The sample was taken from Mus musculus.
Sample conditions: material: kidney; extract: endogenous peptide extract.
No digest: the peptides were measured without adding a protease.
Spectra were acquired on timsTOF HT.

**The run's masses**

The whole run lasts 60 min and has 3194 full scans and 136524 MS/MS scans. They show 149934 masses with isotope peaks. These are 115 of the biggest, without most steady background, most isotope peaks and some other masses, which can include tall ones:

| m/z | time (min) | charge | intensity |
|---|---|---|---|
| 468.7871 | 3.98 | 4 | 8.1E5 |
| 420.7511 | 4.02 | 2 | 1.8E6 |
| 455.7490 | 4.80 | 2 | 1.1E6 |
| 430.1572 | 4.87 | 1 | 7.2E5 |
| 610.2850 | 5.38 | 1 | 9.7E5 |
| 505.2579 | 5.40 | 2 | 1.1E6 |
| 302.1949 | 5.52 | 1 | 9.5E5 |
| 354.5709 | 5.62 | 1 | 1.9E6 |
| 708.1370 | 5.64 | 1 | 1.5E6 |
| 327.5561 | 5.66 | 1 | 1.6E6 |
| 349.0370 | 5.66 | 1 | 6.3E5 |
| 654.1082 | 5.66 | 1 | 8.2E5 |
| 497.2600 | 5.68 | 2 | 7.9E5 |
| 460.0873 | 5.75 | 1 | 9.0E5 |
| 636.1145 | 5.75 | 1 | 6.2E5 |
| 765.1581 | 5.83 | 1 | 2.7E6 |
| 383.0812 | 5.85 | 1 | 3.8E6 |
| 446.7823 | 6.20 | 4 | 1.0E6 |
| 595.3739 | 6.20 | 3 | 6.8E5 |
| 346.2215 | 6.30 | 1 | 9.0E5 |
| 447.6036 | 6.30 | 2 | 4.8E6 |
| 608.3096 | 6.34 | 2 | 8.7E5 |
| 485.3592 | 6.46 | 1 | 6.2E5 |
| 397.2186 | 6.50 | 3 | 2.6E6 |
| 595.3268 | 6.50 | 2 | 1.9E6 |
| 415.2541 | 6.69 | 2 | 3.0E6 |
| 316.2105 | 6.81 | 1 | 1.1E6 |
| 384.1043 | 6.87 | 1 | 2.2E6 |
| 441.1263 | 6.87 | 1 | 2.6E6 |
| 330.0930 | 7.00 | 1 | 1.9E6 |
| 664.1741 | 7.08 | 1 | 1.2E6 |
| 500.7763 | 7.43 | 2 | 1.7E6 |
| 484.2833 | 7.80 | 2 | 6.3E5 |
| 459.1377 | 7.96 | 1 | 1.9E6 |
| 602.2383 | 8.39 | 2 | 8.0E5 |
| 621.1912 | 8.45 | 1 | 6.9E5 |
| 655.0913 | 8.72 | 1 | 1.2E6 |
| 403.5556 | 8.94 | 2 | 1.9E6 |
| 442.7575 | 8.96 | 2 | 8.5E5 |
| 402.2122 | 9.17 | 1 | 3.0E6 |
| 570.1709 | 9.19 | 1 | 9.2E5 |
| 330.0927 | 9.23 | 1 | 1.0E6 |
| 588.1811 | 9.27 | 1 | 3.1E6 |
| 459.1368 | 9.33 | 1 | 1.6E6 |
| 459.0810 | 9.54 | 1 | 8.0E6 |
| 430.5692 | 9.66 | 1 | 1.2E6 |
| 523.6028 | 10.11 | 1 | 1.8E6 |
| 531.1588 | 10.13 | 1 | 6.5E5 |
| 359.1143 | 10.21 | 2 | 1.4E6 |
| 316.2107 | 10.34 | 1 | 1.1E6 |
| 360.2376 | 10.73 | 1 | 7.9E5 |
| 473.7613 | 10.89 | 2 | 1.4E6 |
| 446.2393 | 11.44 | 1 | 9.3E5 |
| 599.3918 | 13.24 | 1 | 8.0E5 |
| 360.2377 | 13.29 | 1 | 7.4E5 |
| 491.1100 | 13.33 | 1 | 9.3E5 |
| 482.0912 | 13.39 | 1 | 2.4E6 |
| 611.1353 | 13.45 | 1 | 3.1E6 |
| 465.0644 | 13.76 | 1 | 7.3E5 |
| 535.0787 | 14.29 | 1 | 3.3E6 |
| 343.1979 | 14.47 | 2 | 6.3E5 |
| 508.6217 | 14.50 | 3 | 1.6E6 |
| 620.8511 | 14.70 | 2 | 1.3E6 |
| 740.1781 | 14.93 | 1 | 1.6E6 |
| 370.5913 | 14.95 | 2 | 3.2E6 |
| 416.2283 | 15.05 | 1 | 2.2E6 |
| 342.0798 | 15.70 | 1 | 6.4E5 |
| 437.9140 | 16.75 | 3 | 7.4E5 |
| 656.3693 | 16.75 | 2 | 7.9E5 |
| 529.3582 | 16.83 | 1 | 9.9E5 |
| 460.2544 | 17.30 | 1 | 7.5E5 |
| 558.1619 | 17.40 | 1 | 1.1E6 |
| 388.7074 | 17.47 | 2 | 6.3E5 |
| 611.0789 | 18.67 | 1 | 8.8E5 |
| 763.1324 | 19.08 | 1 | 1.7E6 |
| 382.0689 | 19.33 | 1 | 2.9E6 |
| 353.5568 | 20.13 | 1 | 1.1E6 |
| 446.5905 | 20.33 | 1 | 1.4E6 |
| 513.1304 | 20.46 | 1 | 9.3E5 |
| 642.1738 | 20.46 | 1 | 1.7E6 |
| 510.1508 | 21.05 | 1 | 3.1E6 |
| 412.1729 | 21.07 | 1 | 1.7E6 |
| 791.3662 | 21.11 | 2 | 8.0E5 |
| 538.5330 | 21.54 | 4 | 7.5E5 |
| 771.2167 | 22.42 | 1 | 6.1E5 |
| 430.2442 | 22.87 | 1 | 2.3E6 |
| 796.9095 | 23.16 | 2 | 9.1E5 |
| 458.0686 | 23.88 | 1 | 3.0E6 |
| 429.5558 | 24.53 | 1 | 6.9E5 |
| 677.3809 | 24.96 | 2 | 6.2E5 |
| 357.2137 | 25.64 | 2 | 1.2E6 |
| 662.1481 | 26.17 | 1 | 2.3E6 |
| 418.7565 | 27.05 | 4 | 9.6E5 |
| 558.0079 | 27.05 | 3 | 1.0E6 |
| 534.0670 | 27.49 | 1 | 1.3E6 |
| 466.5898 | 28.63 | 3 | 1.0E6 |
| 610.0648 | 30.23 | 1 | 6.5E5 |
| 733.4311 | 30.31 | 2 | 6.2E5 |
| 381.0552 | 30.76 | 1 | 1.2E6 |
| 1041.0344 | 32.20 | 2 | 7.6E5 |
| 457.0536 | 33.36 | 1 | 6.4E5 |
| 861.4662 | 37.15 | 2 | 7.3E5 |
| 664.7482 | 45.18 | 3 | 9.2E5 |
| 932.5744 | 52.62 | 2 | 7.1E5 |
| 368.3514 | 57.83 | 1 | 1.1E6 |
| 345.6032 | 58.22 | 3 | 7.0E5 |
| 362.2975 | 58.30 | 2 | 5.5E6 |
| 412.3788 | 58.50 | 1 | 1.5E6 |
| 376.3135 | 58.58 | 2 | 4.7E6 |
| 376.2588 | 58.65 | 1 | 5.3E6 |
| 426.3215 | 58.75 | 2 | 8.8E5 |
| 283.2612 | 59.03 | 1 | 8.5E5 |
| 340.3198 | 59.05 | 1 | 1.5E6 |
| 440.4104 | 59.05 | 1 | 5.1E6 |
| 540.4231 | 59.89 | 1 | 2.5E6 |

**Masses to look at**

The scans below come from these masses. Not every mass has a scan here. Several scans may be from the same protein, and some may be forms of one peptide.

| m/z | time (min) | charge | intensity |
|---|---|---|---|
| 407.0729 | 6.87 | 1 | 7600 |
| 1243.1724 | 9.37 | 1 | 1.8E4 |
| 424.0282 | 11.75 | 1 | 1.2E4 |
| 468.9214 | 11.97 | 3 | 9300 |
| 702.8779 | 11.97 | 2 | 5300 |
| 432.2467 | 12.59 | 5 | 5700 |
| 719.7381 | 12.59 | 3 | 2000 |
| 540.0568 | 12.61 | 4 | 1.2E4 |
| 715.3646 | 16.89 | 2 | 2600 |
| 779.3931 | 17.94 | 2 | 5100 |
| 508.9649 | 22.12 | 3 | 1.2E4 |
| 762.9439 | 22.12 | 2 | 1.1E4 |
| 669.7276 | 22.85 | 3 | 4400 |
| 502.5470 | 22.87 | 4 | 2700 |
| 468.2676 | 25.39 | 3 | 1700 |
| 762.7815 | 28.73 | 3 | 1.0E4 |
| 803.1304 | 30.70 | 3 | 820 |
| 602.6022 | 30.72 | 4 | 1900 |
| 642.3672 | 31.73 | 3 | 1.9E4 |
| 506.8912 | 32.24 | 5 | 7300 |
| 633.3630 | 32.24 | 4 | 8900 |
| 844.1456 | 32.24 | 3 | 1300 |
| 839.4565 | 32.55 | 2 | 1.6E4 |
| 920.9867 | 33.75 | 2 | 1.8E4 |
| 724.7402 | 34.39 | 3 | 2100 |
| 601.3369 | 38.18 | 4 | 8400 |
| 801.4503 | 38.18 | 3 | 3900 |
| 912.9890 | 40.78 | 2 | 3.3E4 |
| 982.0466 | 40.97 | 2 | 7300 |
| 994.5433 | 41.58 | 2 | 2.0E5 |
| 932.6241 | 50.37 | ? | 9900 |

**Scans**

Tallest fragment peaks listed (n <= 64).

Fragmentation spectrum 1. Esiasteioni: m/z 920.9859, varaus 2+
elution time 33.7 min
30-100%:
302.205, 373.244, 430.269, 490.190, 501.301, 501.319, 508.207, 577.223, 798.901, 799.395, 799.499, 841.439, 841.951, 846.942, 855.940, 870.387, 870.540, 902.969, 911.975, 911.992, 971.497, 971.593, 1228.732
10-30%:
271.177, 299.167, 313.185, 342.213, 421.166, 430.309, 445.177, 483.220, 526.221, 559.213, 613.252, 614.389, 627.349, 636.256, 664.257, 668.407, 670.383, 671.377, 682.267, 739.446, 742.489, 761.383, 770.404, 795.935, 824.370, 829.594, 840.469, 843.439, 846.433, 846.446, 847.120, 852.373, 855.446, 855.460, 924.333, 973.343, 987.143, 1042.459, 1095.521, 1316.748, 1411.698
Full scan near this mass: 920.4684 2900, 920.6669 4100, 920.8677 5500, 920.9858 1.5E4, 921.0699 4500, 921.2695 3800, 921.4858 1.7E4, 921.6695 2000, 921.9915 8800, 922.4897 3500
Leading candidate: YSTSSSSGLTAGKIAGAGLL
Est. probability: 99%
Close rivals: none close
Protein: MICOS complex subunit Mic60 (Immt, Q8CAQ8)
Peak assignments: [(430.27, "y_5"), (799.50, "y_9"), (911.98, "parent-H2O^2+"), (501.30, "y_6"), (870.39, "b_9"), (302.21, "y_3"), (971.59, "y_11"), (508.21, "b_5-H2O"), (870.54, "y_10"), (798.90, "b_18^2+"), (846.94, "b_19-NH3^2+"), (1228.73, "y_14"), (373.24, "y_4"), (614.39, "y_7"), (846.43, "b_19-H2O^2+"), (761.38, "b_17-H2O^2+"), (682.27, "b_7-H2O"), (742.49, "y_8"), (526.22, "b_5"), (613.25, "b_6"), (421.17, "b_4-H2O"), (795.94, "y_18^2+"), (852.37, "b_9-H2O"), (855.45, "b_19^2+"), (1411.70, "b_15"), (1042.46, "b_11")]

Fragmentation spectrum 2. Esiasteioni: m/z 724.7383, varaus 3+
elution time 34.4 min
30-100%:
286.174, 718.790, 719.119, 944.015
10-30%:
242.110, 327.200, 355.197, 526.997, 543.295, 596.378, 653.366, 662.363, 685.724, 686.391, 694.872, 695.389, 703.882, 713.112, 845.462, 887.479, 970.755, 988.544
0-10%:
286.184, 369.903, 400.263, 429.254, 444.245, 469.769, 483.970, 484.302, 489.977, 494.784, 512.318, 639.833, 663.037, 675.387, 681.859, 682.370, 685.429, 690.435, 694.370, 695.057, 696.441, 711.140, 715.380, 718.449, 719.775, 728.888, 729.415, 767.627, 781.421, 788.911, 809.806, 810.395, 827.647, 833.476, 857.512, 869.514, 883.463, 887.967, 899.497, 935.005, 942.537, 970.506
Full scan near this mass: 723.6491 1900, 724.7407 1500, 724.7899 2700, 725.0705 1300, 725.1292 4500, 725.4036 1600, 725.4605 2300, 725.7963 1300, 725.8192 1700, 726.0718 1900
Leading candidate: SGPLKISSVSEVMKDSKLPVA
Est. probability: 99%
Close rivals: none close
Protein: MICOS complex subunit Mic60 (Immt, Q8CAQ8)
Peak assignments: [(944.02, "b_18^2+"), (286.17, "y_3"), (596.38, "b_6"), (887.48, "b_17^2+"), (845.46, "y_16^2+"), (355.20, "b_4"), (327.20, "a_4"), (543.30, "b_11^2+"), (988.54, "y_9"), (242.11, "b_3"), (729.42, "y_7"), (788.91, "y_15^2+"), (869.51, "b_9"), (444.25, "int(DSKL)"), (935.01, "b_18-H2O^2+"), (429.25, "y_8^2+"), (494.78, "y_9^2+"), (469.77, "b_10-H2O^2+"), (857.51, "y_8")]

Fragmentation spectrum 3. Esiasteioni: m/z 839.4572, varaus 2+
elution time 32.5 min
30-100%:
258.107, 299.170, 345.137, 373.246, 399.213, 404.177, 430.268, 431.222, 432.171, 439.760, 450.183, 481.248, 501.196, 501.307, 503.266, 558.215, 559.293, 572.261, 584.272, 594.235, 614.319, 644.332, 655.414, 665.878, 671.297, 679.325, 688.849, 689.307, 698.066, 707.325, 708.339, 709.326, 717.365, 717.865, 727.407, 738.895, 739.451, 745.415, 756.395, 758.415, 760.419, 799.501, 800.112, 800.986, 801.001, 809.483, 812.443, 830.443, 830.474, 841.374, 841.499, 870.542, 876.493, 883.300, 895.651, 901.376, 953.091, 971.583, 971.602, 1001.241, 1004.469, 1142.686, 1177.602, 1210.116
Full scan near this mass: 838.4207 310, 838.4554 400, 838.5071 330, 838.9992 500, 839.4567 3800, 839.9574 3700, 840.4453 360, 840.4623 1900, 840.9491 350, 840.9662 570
Against scan 1, the neutral mass is about 163.06 Da lighter. Shared peaks include that scan's y_4, y_5, y_6, y_9, y_10 and y_11. Shifted by that mass, divided by the ion's charge: scan 1's b_9 to 707.33 (b_8 here), b_18^2+ to 717.37 (b_17^2+ here).
Leading candidate: STSSSSGLTAGKIAGAGLL
Est. probability: 99%
Close rivals: none close
Protein: MICOS complex subunit Mic60 (Immt, Q8CAQ8)
Peak assignments: [(971.58, "y_11"), (799.50, "y_9"), (679.33, "a_8"), (870.54, "y_10"), (717.87, "b_17^2+ 13C"), (345.14, "b_4-H2O"), (717.37, "b_17^2+"), (594.24, "b_7"), (430.27, "y_5"), (299.17, "int(GAGL)"), (707.33, "b_8"), (432.17, "b_5-H2O"), (644.33, "b_15-H2O^2+"), (689.31, "b_8-H2O"), (450.18, "b_5"), (830.44, "parent-H2O^2+"), (745.42, "y_17^2+"), (258.11, "b_3-H2O"), (1177.60, "b_13"), (501.31, "y_6"), (373.25, "y_4"), (688.85, "b_16^2+")]

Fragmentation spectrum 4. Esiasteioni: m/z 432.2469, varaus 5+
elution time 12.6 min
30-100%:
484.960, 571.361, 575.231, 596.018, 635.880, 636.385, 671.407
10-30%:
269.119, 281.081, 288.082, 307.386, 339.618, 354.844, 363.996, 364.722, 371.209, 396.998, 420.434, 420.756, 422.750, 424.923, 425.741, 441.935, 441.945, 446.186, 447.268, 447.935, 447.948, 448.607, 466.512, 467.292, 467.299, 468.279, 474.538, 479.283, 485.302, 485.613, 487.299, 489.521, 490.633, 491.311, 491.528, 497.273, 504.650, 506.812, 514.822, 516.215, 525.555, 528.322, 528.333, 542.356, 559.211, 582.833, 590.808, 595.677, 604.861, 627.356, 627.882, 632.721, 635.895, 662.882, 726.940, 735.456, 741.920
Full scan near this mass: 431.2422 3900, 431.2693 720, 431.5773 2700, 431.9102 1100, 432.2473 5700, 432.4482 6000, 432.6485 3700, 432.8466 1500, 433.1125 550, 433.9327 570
Leading candidate: [+42.0106]-SDKSDLKAELERKKQRLA
Est. probability: 90%
Close rivals: none close
Protein: Cytoplasmic dynein 1 intermediate chain 2 (Dync1i2, O88487) (or a close relative)
Peak assignments: [(671.41, "y_11^2+"), (636.39, "y_10^2+ 13C"), (635.88, "y_10^2+"), (571.36, "y_9^2+"), (575.23, "b_5"), (447.94, "y_11^3+"), (490.63, "y_12^3+"), (446.19, "int(DKSD)"), (595.68, "y_15^3+"), (528.33, "y_13^3+"), (487.30, "y_4"), (662.88, "y_11-NH3^2+"), (514.82, "y_8^2+"), (726.94, "y_12-NH3^2+"), (735.46, "y_12^2+")]

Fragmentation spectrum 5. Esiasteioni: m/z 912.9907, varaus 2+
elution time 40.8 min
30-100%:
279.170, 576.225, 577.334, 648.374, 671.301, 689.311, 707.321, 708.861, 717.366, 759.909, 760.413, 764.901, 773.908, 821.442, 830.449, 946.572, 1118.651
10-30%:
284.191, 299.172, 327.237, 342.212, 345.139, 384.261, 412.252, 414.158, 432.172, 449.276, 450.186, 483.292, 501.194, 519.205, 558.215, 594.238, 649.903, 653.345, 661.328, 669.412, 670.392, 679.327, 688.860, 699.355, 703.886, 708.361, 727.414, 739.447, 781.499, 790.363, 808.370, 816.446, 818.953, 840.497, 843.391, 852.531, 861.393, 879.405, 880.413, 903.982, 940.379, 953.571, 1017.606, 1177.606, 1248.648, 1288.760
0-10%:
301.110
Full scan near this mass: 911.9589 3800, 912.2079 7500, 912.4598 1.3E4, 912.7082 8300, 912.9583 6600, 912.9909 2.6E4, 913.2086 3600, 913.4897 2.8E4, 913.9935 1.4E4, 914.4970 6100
Against scan 3, the neutral mass is about 147.07 Da heavier. Shared peaks include scan 3's b_5, b_7, b_8, b_13, b_16^2+ and b_17^2+. Shifted by that mass: that scan's y_5 to 577.33 (y_6 here), y_6 to 648.37 (y_7 here), y_9 to 946.57 (y_10 here), y_10 to 1017.61 (y_11 here), y_11 to 1118.65 (y_12 here).
Leading candidate: STSSSSGLTAGKIAGAGLLF
Est. probability: 99%
Close rivals: none close
Protein: MICOS complex subunit Mic60 (Immt, Q8CAQ8)
Peak assignments: [(717.37, "b_17^2+"), (773.91, "b_18^2+"), (830.45, "b_19^2+"), (946.57, "y_10"), (577.33, "y_6"), (689.31, "b_8-H2O"), (1118.65, "y_12"), (279.17, "y_2"), (764.90, "b_18-H2O^2+"), (707.32, "b_8"), (821.44, "b_19-H2O^2+"), (648.37, "y_7"), (708.86, "b_17-NH3^2+"), (576.23, "b_7-H2O"), (903.98, "parent-H2O^2+"), (1017.61, "y_11"), (861.39, "b_10-H2O"), (708.36, "b_17-H2O^2+"), (432.17, "b_5-H2O"), (808.37, "b_9"), (1177.61, "b_13"), (345.14, "b_4-H2O"), (1248.65, "b_14"), (519.21, "b_6-H2O"), (449.28, "y_4"), (299.17, "int(GAGL)"), (688.86, "b_16^2+"), (679.33, "a_8"), (790.36, "b_9-H2O"), (879.41, "b_10"), (594.24, "b_7"), (818.95, "y_18^2+"), (450.19, "b_5"), (1288.76, "y_14")]

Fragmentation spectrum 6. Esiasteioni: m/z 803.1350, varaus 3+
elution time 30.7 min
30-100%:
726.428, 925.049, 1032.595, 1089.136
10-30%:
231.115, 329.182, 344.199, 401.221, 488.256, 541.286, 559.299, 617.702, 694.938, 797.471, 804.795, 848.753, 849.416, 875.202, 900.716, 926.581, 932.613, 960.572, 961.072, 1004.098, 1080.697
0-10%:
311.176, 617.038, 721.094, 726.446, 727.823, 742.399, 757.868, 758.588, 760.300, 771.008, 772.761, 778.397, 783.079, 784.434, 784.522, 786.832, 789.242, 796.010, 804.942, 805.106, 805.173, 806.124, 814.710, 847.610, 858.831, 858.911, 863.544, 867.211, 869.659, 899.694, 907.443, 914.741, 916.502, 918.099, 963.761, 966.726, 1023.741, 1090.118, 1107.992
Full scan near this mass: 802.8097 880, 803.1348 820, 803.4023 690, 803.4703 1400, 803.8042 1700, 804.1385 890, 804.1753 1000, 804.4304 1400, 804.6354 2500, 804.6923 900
Leading candidate: MVLGSAPYTVPLPKKPVQSGPLK
Est. probability: 90%
Close rivals: none close
Protein: MICOS complex subunit Mic60 (Immt, Q8CAQ8)
Peak assignments: [(925.05, "y_17^2+"), (1089.14, "y_21^2+"), (1032.60, "y_20^2+"), (726.43, "y_21^3+"), (541.29, "b_6-H2O"), (961.07, "y_18^2+ 13C"), (231.12, "b_2"), (559.30, "b_6"), (1004.10, "y_19^2+"), (960.57, "y_18^2+"), (797.47, "parent-NH3^3+"), (401.22, "b_4"), (488.26, "b_5"), (694.94, "y_13^2+"), (344.20, "b_3"), (329.18, "int(LGSA)")]

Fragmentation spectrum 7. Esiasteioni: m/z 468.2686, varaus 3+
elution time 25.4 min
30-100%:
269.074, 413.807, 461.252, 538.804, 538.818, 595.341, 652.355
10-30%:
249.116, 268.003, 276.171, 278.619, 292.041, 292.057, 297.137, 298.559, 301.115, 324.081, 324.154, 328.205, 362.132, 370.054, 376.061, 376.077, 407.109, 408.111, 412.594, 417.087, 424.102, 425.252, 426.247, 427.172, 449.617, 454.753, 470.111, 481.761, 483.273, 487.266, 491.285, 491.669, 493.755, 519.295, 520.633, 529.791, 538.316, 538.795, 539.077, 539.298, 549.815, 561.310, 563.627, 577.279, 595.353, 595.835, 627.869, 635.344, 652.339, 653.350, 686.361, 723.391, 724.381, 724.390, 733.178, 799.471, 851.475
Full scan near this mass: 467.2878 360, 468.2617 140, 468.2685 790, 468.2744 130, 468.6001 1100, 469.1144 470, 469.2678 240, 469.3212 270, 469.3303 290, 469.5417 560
Leading candidate: VNLPQKAGGFLMK
Est. probability: 99%
Close rivals: none close
Protein: Phosphoglycerate kinase 1 (Pgk1, P09411)
Peak assignments: [(652.36, "y_6"), (538.80, "y_10^2+"), (595.34, "y_11^2+"), (851.48, "y_8"), (539.30, "int(PQKAGG)"), (481.76, "y_9-NH3^2+"), (723.39, "y_7"), (426.25, "y_8^2+"), (538.32, "y_4"), (425.25, "int(PQKA)")]

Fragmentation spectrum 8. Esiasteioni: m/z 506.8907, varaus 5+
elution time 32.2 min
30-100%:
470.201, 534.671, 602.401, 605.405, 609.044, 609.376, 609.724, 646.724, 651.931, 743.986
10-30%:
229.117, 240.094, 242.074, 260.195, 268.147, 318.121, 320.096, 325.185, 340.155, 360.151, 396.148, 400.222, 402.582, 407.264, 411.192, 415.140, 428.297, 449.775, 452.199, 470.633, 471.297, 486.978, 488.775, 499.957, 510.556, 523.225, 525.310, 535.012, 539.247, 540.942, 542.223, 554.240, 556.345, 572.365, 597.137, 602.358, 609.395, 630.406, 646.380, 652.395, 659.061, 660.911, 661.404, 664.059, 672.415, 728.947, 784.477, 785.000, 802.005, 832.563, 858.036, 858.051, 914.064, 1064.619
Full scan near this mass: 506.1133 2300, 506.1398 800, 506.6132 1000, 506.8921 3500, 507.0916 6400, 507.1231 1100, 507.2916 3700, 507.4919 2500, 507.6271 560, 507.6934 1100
Leading candidate: ASSGGQAEQLDALVKKDKVVVFLK
Est. probability: 90%
Close rivals: none close
Protein: Glutaredoxin-related protein 5, mitochondrial (Glrx5, Q80Y14)
Peak assignments: [(651.93, "y_11^2+"), (605.41, "y_5"), (602.40, "y_10^2+"), (470.20, "b_6-H2O"), (743.99, "y_13^2+"), (534.67, "y_14^3+"), (572.37, "y_15^3+"), (858.05, "y_15^2+"), (360.15, "b_5"), (832.56, "y_7"), (407.26, "y_3"), (542.22, "b_7-NH3"), (260.20, "y_2")]

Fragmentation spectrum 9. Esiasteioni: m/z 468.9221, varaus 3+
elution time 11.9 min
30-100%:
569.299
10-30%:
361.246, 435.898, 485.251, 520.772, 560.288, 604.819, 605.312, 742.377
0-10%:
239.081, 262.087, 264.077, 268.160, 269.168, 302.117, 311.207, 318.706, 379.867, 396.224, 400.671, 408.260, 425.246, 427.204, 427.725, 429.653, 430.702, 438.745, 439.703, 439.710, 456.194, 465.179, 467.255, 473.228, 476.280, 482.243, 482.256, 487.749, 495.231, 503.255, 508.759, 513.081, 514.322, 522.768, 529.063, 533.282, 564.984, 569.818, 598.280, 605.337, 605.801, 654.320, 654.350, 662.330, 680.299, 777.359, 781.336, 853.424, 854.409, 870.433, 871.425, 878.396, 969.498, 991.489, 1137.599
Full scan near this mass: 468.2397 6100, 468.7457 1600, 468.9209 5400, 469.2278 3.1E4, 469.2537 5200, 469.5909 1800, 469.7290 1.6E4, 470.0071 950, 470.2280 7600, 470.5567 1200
Leading candidate: VPAPAVQHEDTIK
Est. probability: 99%
Close rivals: none close
Protein: MICOS complex subunit Mic60 (Immt, Q8CAQ8)
Peak assignments: [(569.30, "y_10^2+"), (435.90, "y_12^3+"), (742.38, "y_6"), (520.77, "y_9^2+"), (604.82, "y_11^2+"), (605.31, "y_5"), (361.25, "y_3"), (560.29, "y_10-H2O^2+"), (485.25, "y_8^2+"), (379.87, "y_10^3+"), (969.50, "y_8"), (870.43, "y_7"), (427.20, "y_7-NH3^2+"), (533.28, "int(PAVQH)"), (396.22, "int(PAVQ)"), (1137.60, "y_10"), (522.77, "b_10^2+"), (476.28, "y_4"), (662.33, "int(PAVQHE)")]

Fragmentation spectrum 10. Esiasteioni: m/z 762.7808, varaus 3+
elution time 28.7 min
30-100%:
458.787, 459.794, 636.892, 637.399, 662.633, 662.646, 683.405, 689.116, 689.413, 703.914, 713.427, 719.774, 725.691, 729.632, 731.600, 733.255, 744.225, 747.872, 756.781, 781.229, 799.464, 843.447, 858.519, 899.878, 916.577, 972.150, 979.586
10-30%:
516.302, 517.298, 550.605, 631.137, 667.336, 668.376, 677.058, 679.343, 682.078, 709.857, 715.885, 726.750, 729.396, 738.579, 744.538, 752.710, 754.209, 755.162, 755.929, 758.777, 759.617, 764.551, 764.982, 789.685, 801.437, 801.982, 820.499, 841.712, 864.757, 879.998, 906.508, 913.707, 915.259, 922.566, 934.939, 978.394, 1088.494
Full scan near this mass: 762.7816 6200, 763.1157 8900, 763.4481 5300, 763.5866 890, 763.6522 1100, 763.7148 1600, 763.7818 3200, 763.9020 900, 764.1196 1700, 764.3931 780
Leading candidate: [+42.0106]-SLSNKLTLDKLDVKGKRVVM
Est. probability: 60%
Close rivals: none close
Protein: Phosphoglycerate kinase 1 (Pgk1, P09411), if the peptide is right
Peak assignments: [(637.40, "y_11^2+ 13C"), (689.41, "y_6"), (636.89, "y_11^2+"), (756.78, "parent-H2O^3+"), (458.79, "y_8^2+"), (916.58, "y_8"), (799.46, "b_14^2+"), (516.30, "y_9^2+")]

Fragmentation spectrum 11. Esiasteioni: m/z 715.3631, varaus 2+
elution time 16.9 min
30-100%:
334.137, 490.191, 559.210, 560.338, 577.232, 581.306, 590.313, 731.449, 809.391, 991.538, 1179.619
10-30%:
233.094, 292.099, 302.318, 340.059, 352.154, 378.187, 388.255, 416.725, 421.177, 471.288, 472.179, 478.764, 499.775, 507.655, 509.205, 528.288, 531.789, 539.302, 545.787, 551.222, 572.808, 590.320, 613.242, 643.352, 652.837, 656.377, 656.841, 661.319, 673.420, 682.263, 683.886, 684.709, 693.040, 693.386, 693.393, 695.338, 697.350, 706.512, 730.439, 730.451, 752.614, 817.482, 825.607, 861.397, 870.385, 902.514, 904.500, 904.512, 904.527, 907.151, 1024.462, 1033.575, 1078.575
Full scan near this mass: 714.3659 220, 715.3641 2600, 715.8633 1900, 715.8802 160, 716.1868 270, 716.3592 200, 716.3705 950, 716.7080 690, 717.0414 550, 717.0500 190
Relative to scan 1, this peptide measures about 411.25 Da lighter. Shared peaks include scan 1's b_6 and b_9. Shifted by that mass, divided by the ion's charge: that scan's y_9 to 388.26 (y_4 here), y_11 to 560.34 (y_6 here), y_14 to 817.48 (y_9 here), y_18^2+ to 590.31 (y_13^2+ here).
Leading candidate: YSTSSSSGLTAGKIA
Est. probability: 99%
Close rivals: none close
Protein: MICOS complex subunit Mic60 (Immt, Q8CAQ8)
Peak assignments: [(560.34, "y_6"), (334.14, "b_3-H2O"), (590.31, "y_13^2+"), (1179.62, "y_13"), (581.31, "y_13-H2O^2+"), (991.54, "y_11"), (421.18, "b_4-H2O"), (1078.58, "y_12"), (673.42, "y_7"), (233.09, "b_2-H2O"), (613.24, "b_6"), (904.51, "y_10"), (817.48, "y_9"), (388.26, "y_4"), (352.15, "b_3"), (730.45, "y_8"), (1024.46, "b_11-H2O"), (870.39, "b_9"), (682.26, "b_7-H2O")]

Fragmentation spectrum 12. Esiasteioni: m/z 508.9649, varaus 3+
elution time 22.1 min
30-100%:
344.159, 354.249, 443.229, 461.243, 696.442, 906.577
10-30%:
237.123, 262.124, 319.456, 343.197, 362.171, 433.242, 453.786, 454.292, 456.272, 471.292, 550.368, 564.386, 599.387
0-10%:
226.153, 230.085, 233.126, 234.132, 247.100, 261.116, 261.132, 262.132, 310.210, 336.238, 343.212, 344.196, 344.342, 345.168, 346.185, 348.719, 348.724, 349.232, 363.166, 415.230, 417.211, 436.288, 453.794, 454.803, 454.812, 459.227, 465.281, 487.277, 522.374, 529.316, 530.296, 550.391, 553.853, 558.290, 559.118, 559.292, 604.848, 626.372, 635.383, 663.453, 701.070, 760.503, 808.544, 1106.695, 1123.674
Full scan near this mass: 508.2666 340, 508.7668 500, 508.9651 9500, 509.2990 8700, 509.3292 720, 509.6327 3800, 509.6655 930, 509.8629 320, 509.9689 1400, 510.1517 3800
Leading candidate: SAPYTVPLPKKPVQ
Est. probability: 99%
Close rivals: none close
Protein: MICOS complex subunit Mic60 (Immt, Q8CAQ8)
Peak assignments: [(696.44, "y_6"), (906.58, "y_8"), (354.25, "int(PKK)"), (461.24, "int(PYTV)"), (344.16, "int(PYT-H2O)"), (362.17, "int(PYT)"), (471.29, "y_4"), (564.39, "int(PLPKK)"), (550.37, "int(PKKPV)"), (343.20, "y_3"), (456.27, "y_12^3+"), (599.39, "y_5"), (348.72, "y_6^2+"), (635.38, "y_11^2+"), (558.29, "int(PYTVP)"), (1106.70, "y_10"), (553.85, "y_10^2+"), (453.79, "y_8^2+"), (626.37, "y_11-H2O^2+")]

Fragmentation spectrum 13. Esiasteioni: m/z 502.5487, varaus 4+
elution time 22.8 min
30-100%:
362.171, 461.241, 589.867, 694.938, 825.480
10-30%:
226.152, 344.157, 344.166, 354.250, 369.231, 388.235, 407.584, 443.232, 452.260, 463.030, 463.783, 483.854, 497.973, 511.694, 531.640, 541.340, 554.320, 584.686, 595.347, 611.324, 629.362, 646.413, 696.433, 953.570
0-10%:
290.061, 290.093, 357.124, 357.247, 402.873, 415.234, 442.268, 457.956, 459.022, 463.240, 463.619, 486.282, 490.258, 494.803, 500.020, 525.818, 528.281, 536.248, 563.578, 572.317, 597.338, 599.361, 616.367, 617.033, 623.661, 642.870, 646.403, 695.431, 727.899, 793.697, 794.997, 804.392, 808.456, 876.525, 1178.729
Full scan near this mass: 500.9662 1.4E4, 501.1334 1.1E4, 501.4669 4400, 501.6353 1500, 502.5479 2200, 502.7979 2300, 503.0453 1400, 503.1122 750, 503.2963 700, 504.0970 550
Compared with scan 12, this peptide measures about 482.29 Da heavier. Shifted by that mass, divided by the ion's charge: scan 12's y_3 to 825.48 (y_8 here), y_4 to 953.57 (y_9 here), y_6 to 1178.73 (y_11 here), y_6^2+ to 589.87 (y_11^2+ here), y_8^2+ to 694.94 (y_13^2+ here).
Leading candidate: SAPYTVPLPKKPVQSGPLK
Est. probability: 99%
Close rivals: none close
Protein: MICOS complex subunit Mic60 (Immt, Q8CAQ8)
Peak assignments: [(589.87, "y_11^2+"), (825.48, "y_8"), (461.24, "int(PYTV)"), (362.17, "int(PYT)"), (694.94, "y_13^2+"), (354.25, "int(PKK)"), (541.34, "y_10^2+"), (463.03, "y_17^4+"), (953.57, "y_9"), (629.36, "y_6"), (584.69, "y_16^3+"), (646.41, "y_12^2+"), (795.00, "y_15^2+"), (1178.73, "y_11"), (357.25, "y_3"), (808.46, "y_8-NH3"), (876.53, "y_16^2+"), (463.62, "y_13^3+"), (617.03, "y_17^3+")]

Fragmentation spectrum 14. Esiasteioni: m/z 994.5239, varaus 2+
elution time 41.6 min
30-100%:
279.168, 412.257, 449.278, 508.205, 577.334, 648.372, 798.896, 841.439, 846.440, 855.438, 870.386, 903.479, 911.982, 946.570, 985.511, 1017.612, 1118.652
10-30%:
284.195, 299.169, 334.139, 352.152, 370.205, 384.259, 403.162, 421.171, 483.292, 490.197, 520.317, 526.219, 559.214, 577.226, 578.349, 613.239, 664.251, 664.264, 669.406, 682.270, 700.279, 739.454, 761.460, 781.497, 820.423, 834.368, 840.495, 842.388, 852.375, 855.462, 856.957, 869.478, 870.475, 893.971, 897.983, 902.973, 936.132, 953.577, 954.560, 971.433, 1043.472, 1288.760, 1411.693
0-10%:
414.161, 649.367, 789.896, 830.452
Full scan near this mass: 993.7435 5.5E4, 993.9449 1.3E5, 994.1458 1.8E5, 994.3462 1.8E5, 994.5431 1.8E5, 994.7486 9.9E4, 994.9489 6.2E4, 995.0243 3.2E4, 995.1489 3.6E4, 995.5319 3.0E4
Compared with scan 1, the neutral mass is about 147.08 Da heavier. Recurring here: scan 1's b_5, b_6, b_9, b_15, b_18^2+ and b_19^2+. Moved by the same mass: scan 1's y_3 to 449.28 (y_4 here), y_4 to 520.32 (y_5 here), y_5 to 577.33 (y_6 here), y_6 to 648.37 (y_7 here), y_7 to 761.46 (y_8 here).
Leading candidate: YSTSSSSGLTAGKIAGAGLLF
Est. probability: 99%
Close rivals: none close
Protein: MICOS complex subunit Mic60 (Immt, Q8CAQ8)
Peak assignments: [(911.98, "b_20^2+"), (855.44, "b_19^2+"), (648.37, "y_7"), (946.57, "y_10"), (798.90, "b_18^2+"), (903.48, "b_20-NH3^2+"), (279.17, "y_2"), (577.33, "y_6"), (1118.65, "y_12"), (985.51, "parent-H2O^2+"), (1017.61, "y_11"), (846.44, "b_19-H2O^2+"), (508.21, "b_5-H2O"), (870.39, "b_9"), (449.28, "y_4"), (852.38, "b_9-H2O"), (971.43, "b_10"), (1411.69, "b_15"), (334.14, "b_3-H2O"), (700.28, "b_7"), (842.39, "a_9"), (682.27, "b_7-H2O"), (761.46, "y_8"), (520.32, "y_5"), (284.20, "int(GLL)"), (299.17, "int(GAGL)"), (421.17, "b_4-H2O"), (902.97, "b_20-H2O^2+"), (526.22, "b_5"), (869.48, "y_19^2+"), (613.24, "b_6"), (352.15, "b_3"), (1288.76, "y_14"), (789.90, "b_18-H2O^2+")]

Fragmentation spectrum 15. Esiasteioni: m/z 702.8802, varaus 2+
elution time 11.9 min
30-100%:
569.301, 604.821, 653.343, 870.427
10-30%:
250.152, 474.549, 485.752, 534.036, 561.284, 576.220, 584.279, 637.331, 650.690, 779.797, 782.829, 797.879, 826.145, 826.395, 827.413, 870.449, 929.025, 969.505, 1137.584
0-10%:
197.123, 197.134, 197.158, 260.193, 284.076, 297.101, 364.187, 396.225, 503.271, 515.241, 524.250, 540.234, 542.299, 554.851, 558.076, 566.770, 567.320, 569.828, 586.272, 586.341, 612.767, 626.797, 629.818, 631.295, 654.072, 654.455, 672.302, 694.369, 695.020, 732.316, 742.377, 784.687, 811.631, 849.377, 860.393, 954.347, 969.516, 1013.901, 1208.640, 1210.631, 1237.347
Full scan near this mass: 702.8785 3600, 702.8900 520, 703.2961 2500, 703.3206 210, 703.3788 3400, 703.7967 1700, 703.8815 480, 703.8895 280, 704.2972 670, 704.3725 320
Same neutral mass as scan 9, in a different charge state and at about the same time. The peaks in common include that scan's y_6, y_7, y_8, y_10, y_10^2+ and y_11^2+.
Leading candidate: VPAPAVQHEDTIK
Est. probability: 99%
Close rivals: none close
Protein: MICOS complex subunit Mic60 (Immt, Q8CAQ8)
Peak assignments: [(569.30, "y_10^2+"), (653.34, "y_12^2+"), (604.82, "y_11^2+"), (870.43, "y_7"), (1137.58, "y_10"), (969.51, "y_8"), (250.15, "b_3-H2O"), (629.82, "b_12^2+"), (742.38, "y_6"), (694.37, "parent-NH3^2+"), (260.19, "y_2"), (1208.64, "y_11"), (396.23, "int(PAVQ)")]

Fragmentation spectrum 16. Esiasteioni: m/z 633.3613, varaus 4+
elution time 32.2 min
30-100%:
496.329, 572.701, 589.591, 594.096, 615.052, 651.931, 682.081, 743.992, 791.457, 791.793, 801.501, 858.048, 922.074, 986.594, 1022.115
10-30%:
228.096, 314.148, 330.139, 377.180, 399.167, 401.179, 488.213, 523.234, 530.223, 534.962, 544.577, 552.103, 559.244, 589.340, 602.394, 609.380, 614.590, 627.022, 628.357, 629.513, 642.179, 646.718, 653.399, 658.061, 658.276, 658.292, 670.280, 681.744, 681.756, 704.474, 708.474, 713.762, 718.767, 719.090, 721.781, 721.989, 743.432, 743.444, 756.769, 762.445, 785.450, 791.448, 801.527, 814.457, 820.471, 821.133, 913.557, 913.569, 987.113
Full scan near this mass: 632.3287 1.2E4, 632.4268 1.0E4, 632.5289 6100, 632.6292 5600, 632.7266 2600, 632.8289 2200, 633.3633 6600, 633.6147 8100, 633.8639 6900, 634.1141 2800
The same neutral mass as scan 8, in a different charge state and at about the same time. The peaks in common include scan 8's y_10^2+, y_11^2+, y_13^2+ and y_15^2+.
Leading candidate: ASSGGQAEQLDALVKKDKVVVFLK
Est. probability: 99%
Close rivals: none close
Protein: Glutaredoxin-related protein 5, mitochondrial (Glrx5, Q80Y14)
Peak assignments: [(1022.12, "y_18^2+"), (801.50, "y_14^2+"), (922.07, "y_16^2+"), (791.79, "y_22^3+ 13C"), (743.99, "y_13^2+"), (858.05, "y_15^2+"), (986.59, "y_17^2+"), (682.08, "y_18^3+ 13C"), (791.46, "y_22^3+"), (496.33, "y_13^3+"), (651.93, "y_11^2+"), (615.05, "y_16^3+"), (330.14, "int(SGGQ)"), (681.74, "y_18^3+"), (743.44, "y_20^3+"), (762.45, "y_21^3+"), (559.24, "b_7"), (602.39, "y_10^2+"), (708.47, "y_12^2+"), (488.21, "b_6"), (658.06, "y_17^3+"), (314.15, "int(GGQA)"), (704.47, "y_6"), (913.56, "y_16-NH3^2+"), (820.47, "y_23^3+"), (670.28, "b_8-H2O"), (228.10, "b_3-H2O")]

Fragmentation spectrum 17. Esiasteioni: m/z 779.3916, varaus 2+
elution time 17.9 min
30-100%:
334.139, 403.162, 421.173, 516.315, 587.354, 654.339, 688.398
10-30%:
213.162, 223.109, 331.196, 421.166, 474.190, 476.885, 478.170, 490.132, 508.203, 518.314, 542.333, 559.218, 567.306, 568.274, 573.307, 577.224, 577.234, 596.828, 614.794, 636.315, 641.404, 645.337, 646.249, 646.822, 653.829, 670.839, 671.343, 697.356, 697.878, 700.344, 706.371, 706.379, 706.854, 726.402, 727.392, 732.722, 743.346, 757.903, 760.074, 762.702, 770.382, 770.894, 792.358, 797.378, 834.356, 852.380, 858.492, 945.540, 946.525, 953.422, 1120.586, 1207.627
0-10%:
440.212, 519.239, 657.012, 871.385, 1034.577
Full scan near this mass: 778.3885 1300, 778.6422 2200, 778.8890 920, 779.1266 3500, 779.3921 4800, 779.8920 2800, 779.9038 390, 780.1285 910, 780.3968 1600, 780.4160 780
Compared with scan 11, the neutral mass is about 128.06 Da heavier. Moved by the same mass, divided by the ion's charge: scan 11's y_4 to 516.32 (y_6 here), y_6 to 688.40 (y_8 here), y_8 to 858.49 (y_10 here), y_9 to 945.54 (y_11 here), y_13^2+ to 654.34 (y_15^2+ here).
Leading candidate: YSTSSSSGLTAGKIAGA
Est. probability: 99%
Close rivals: none close
Protein: MICOS complex subunit Mic60 (Immt, Q8CAQ8)
Peak assignments: [(688.40, "y_8"), (587.35, "y_7"), (334.14, "b_3-H2O"), (516.32, "y_6"), (421.17, "b_4-H2O"), (654.34, "y_15^2+"), (645.34, "y_15-H2O^2+"), (858.49, "y_10"), (508.20, "b_5-H2O"), (331.20, "y_4"), (770.38, "parent-H2O^2+"), (706.37, "b_15^2+"), (852.38, "b_9-H2O"), (697.36, "b_15-H2O^2+"), (953.42, "b_10-H2O"), (223.11, "a_2"), (670.84, "b_14^2+"), (945.54, "y_11")]

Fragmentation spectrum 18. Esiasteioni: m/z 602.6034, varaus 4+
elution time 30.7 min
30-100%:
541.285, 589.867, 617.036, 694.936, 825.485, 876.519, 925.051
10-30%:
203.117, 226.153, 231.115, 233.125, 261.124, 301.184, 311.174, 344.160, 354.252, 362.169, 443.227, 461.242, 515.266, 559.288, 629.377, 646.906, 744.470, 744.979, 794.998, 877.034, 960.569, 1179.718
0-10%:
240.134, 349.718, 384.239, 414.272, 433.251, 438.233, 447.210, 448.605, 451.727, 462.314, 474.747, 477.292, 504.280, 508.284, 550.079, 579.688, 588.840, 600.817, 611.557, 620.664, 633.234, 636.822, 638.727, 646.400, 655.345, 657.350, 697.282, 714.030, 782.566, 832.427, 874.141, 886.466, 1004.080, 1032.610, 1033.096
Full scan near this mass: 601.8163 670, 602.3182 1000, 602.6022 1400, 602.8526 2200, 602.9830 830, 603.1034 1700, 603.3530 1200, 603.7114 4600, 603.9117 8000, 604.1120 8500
Same neutral mass as scan 6, at another charge and at about the same time. Shared peaks include scan 6's b_2, b_6, y_13^2+, y_17^2+, y_18^2+, y_19^2+ and y_20^2+.
Leading candidate: MVLGSAPYTVPLPKKPVQSGPLK
Est. probability: 99%
Close rivals: none close
Protein: MICOS complex subunit Mic60 (Immt, Q8CAQ8)
Peak assignments: [(825.49, "y_8"), (589.87, "y_11^2+"), (925.05, "y_17^2+"), (694.94, "y_13^2+"), (876.52, "y_16^2+"), (617.04, "y_17^3+"), (541.29, "b_6-H2O"), (795.00, "y_15^2+"), (461.24, "int(PYTV)"), (344.16, "int(PYT-H2O)"), (354.25, "int(PKK)"), (231.12, "b_2"), (960.57, "y_18^2+"), (559.29, "b_6"), (226.15, "int(PK)"), (261.12, "int(PY)"), (362.17, "int(PYT)"), (646.91, "y_12^2+ 13C"), (744.47, "y_14^2+"), (646.40, "y_12^2+"), (1032.61, "y_20^2+"), (477.29, "y_9^2+"), (414.27, "y_4"), (1004.08, "y_19^2+")]

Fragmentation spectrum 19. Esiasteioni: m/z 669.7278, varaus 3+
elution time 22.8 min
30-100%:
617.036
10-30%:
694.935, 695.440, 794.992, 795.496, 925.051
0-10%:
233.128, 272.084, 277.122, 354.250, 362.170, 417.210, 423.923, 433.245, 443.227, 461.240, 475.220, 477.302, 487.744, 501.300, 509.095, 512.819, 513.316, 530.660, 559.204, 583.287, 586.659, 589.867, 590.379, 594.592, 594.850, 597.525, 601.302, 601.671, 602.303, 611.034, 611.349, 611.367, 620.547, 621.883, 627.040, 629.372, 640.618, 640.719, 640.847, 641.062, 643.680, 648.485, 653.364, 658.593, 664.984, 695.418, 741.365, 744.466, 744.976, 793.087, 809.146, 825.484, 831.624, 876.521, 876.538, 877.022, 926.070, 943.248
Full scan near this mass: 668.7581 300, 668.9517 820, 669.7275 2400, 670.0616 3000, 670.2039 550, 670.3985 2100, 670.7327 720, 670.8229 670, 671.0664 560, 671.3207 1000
Same neutral mass as scan 13, at another charge and at about the same time. Shared peaks include scan 13's y_8, y_11^2+, y_13^2+, y_15^2+, y_16^2+ and y_17^3+.
Leading candidate: SAPYTVPLPKKPVQSGPLK
Est. probability: 99%
Close rivals: none close
Protein: MICOS complex subunit Mic60 (Immt, Q8CAQ8)
Peak assignments: [(617.04, "y_17^3+"), (695.44, "y_13^2+ 13C"), (694.94, "y_13^2+"), (925.05, "y_17^2+"), (795.50, "y_15^2+ 13C"), (794.99, "y_15^2+"), (362.17, "int(PYT)"), (825.48, "y_8"), (461.24, "int(PYTV)"), (589.87, "y_11^2+"), (640.72, "y_18^3+"), (611.35, "y_6-H2O"), (744.47, "y_14^2+"), (876.52, "y_16^2+"), (501.30, "y_5"), (601.30, "b_6-H2O"), (354.25, "int(PKK)")]

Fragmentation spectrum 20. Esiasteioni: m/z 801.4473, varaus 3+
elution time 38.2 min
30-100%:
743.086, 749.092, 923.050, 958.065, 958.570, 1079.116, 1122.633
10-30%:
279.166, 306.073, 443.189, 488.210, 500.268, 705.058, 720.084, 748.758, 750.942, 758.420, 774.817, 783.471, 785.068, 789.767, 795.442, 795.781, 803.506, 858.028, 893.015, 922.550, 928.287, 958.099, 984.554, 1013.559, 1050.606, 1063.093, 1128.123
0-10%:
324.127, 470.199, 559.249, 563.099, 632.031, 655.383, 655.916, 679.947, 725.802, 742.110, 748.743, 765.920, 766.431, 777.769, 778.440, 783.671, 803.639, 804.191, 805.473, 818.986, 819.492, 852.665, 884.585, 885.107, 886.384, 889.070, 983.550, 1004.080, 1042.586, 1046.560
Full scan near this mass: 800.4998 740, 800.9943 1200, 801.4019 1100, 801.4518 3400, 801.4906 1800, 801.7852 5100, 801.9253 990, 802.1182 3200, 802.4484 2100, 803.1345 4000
Against scan 16, this peptide measures about 128.10 Da lighter. Recurring here: that scan's b_6 and b_7. Shifted by that mass, divided by the ion's charge: that scan's y_13^2+ to 679.95 (y_12^2+ here), y_16^2+ to 858.03 (y_15^2+ here), y_17^2+ to 922.55 (y_16^2+ here), y_18^2+ to 958.07 (y_17^2+ here), y_22^3+ to 748.76 (y_21^3+ here).
Leading candidate: ASSGGQAEQLDALVKKDKVVVFL
Est. probability: 90%
Close rivals: none close
Protein: Glutaredoxin-related protein 5, mitochondrial (Glrx5, Q80Y14)
Peak assignments: [(958.57, "y_17^2+ 13C"), (958.07, "y_17^2+"), (1122.63, "y_21^2+"), (1079.12, "y_20^2+"), (923.05, "y_16^2+ 13C"), (795.78, "parent-NH3^3+"), (1050.61, "y_19^2+"), (922.55, "y_16^2+"), (748.76, "y_21^3+"), (488.21, "b_6"), (858.03, "y_15^2+"), (279.17, "y_2"), (795.44, "parent-H2O^3+"), (777.77, "y_22^3+"), (819.49, "y_7"), (559.25, "b_7"), (679.95, "y_12^2+"), (470.20, "b_6-H2O")]

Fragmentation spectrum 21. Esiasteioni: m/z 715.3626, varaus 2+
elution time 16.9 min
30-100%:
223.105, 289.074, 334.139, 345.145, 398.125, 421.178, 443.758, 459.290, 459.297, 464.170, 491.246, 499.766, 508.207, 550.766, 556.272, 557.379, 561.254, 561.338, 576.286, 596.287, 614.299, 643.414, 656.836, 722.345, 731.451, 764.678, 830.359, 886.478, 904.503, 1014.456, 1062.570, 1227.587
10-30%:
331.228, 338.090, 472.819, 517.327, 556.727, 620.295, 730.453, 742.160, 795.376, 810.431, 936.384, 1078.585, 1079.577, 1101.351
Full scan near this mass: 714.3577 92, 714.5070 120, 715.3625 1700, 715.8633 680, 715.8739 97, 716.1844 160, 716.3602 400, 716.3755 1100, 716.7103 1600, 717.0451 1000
Same precursor as scan 11 and at about the same time. The peaks in common include that scan's y_8, y_10 and y_12.
Leading candidate: YSTSSSSGLTAGKIA
Est. probability: 90%
Close rivals: none close
Protein: MICOS complex subunit Mic60 (Immt, Q8CAQ8)
Peak assignments: [(459.29, "y_5"), (334.14, "b_3-H2O"), (614.30, "b_13^2+"), (223.11, "a_2"), (421.18, "b_4-H2O"), (508.21, "b_5-H2O"), (1227.59, "b_13"), (443.76, "y_10-H2O^2+"), (904.50, "y_10"), (331.23, "y_3"), (730.45, "y_8"), (1078.59, "y_12")]

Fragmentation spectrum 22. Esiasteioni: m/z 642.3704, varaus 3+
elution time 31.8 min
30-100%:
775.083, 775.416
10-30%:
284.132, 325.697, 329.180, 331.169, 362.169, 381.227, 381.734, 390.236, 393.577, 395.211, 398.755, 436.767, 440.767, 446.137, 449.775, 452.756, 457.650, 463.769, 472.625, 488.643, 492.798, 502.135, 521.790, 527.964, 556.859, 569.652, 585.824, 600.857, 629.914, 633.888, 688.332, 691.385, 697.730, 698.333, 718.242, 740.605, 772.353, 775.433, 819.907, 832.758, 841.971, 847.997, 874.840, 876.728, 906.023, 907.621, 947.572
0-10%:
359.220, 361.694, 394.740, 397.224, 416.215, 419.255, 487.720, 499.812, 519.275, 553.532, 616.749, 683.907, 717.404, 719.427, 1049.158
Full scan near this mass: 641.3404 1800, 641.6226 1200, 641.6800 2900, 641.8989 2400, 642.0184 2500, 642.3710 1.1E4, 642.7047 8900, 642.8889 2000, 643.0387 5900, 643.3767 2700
Compared with scan 6, this peptide measures about 482.29 Da lighter. Moved by the same mass, divided by the ion's charge: scan 6's y_17^2+ to 683.91 (y_12^2+ here), y_18^2+ to 719.43 (y_13^2+ here), y_21^2+ to 848.00 (y_16^2+ here).
Leading candidate: MVLGSAPYTVPLPKKPVQ
Est. probability: 60%
Close rivals: none close
Protein: MICOS complex subunit Mic60 (Immt, Q8CAQ8), if the peptide is right
Peak assignments: [(848.00, "y_16^2+"), (683.91, "y_12^2+"), (719.43, "y_13^2+")]

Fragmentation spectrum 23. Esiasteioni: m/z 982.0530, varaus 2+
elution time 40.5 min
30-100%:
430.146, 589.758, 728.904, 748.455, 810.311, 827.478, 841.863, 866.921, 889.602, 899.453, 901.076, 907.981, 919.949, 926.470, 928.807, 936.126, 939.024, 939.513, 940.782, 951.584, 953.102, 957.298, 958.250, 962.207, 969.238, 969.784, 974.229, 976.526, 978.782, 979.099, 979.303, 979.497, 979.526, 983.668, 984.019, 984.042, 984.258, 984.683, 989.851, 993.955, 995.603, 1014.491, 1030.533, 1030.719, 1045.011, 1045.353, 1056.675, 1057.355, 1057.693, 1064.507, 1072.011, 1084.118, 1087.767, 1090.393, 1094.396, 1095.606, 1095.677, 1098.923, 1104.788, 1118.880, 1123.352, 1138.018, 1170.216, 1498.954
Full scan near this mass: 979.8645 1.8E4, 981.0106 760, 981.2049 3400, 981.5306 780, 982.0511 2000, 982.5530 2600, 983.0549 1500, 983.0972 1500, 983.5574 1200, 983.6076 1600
Leading candidate: unassigned

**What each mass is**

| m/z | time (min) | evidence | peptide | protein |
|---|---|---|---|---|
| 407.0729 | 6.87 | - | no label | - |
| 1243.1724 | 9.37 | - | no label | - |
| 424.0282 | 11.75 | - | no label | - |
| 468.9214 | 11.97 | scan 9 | VPAPAVQHEDTIK | Immt |
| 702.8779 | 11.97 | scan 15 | VPAPAVQHEDTIK | Immt |
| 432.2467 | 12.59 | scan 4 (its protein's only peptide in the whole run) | [+42.0106]-SDKSDLKAELERKKQRLA | Dync1i2 (or a close relative) (rests on one peptide) |
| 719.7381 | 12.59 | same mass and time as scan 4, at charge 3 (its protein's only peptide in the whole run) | [+42.0106]-SDKSDLKAELERKKQRLA | Dync1i2 (or a close relative) (rests on one peptide) |
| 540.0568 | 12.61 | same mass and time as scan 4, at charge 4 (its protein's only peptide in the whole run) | [+42.0106]-SDKSDLKAELERKKQRLA | Dync1i2 (or a close relative) (rests on one peptide) |
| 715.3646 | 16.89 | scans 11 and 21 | YSTSSSSGLTAGKIA | Immt |
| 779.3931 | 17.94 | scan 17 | YSTSSSSGLTAGKIAGA | Immt |
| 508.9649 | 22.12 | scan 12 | SAPYTVPLPKKPVQ | Immt |
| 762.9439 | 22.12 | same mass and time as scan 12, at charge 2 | SAPYTVPLPKKPVQ | Immt |
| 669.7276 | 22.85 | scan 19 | SAPYTVPLPKKPVQSGPLK | Immt |
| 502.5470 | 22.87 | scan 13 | SAPYTVPLPKKPVQSGPLK | Immt |
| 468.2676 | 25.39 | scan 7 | VNLPQKAGGFLMK | Pgk1 |
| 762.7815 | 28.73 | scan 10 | [+42.0106]-SLSNKLTLDKLDVKGKRVVM (uncertain) | Pgk1, if the peptide is right |
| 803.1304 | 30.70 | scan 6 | MVLGSAPYTVPLPKKPVQSGPLK | Immt |
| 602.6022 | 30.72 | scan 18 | MVLGSAPYTVPLPKKPVQSGPLK | Immt |
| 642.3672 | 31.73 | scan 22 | MVLGSAPYTVPLPKKPVQ (uncertain) | Immt, if the peptide is right |
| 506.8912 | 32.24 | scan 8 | ASSGGQAEQLDALVKKDKVVVFLK | Glrx5 |
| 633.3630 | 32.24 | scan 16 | ASSGGQAEQLDALVKKDKVVVFLK | Glrx5 |
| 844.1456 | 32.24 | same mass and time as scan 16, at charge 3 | ASSGGQAEQLDALVKKDKVVVFLK | Glrx5 |
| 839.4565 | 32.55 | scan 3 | STSSSSGLTAGKIAGAGLL | Immt |
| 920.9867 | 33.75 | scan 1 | YSTSSSSGLTAGKIAGAGLL | Immt |
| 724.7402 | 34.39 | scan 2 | SGPLKISSVSEVMKDSKLPVA | Immt |
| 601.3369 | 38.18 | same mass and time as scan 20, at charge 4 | ASSGGQAEQLDALVKKDKVVVFL | Glrx5 |
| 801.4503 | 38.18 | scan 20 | ASSGGQAEQLDALVKKDKVVVFL | Glrx5 |
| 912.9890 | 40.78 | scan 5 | STSSSSGLTAGKIAGAGLLF | Immt |
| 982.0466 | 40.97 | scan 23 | no label | - |
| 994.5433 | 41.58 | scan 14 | YSTSSSSGLTAGKIAGAGLLF | Immt |
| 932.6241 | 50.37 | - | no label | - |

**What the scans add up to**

- Scans 1, 2, 3, 5, 6, 9, 11, 12, 13, 14, 15, 17, 18, 19 and 21: 11 peptides of MICOS complex subunit Mic60 (Immt, Q8CAQ8). These scans cover residues 33-53, 88-126 and 157-169 of its 757 residues. Scan 22 may belong here too.
- Scans 8, 16 and 20: 2 peptides of Glutaredoxin-related protein 5, mitochondrial (Glrx5, Q80Y14). These scans cover residues 32-55 of its 152 residues.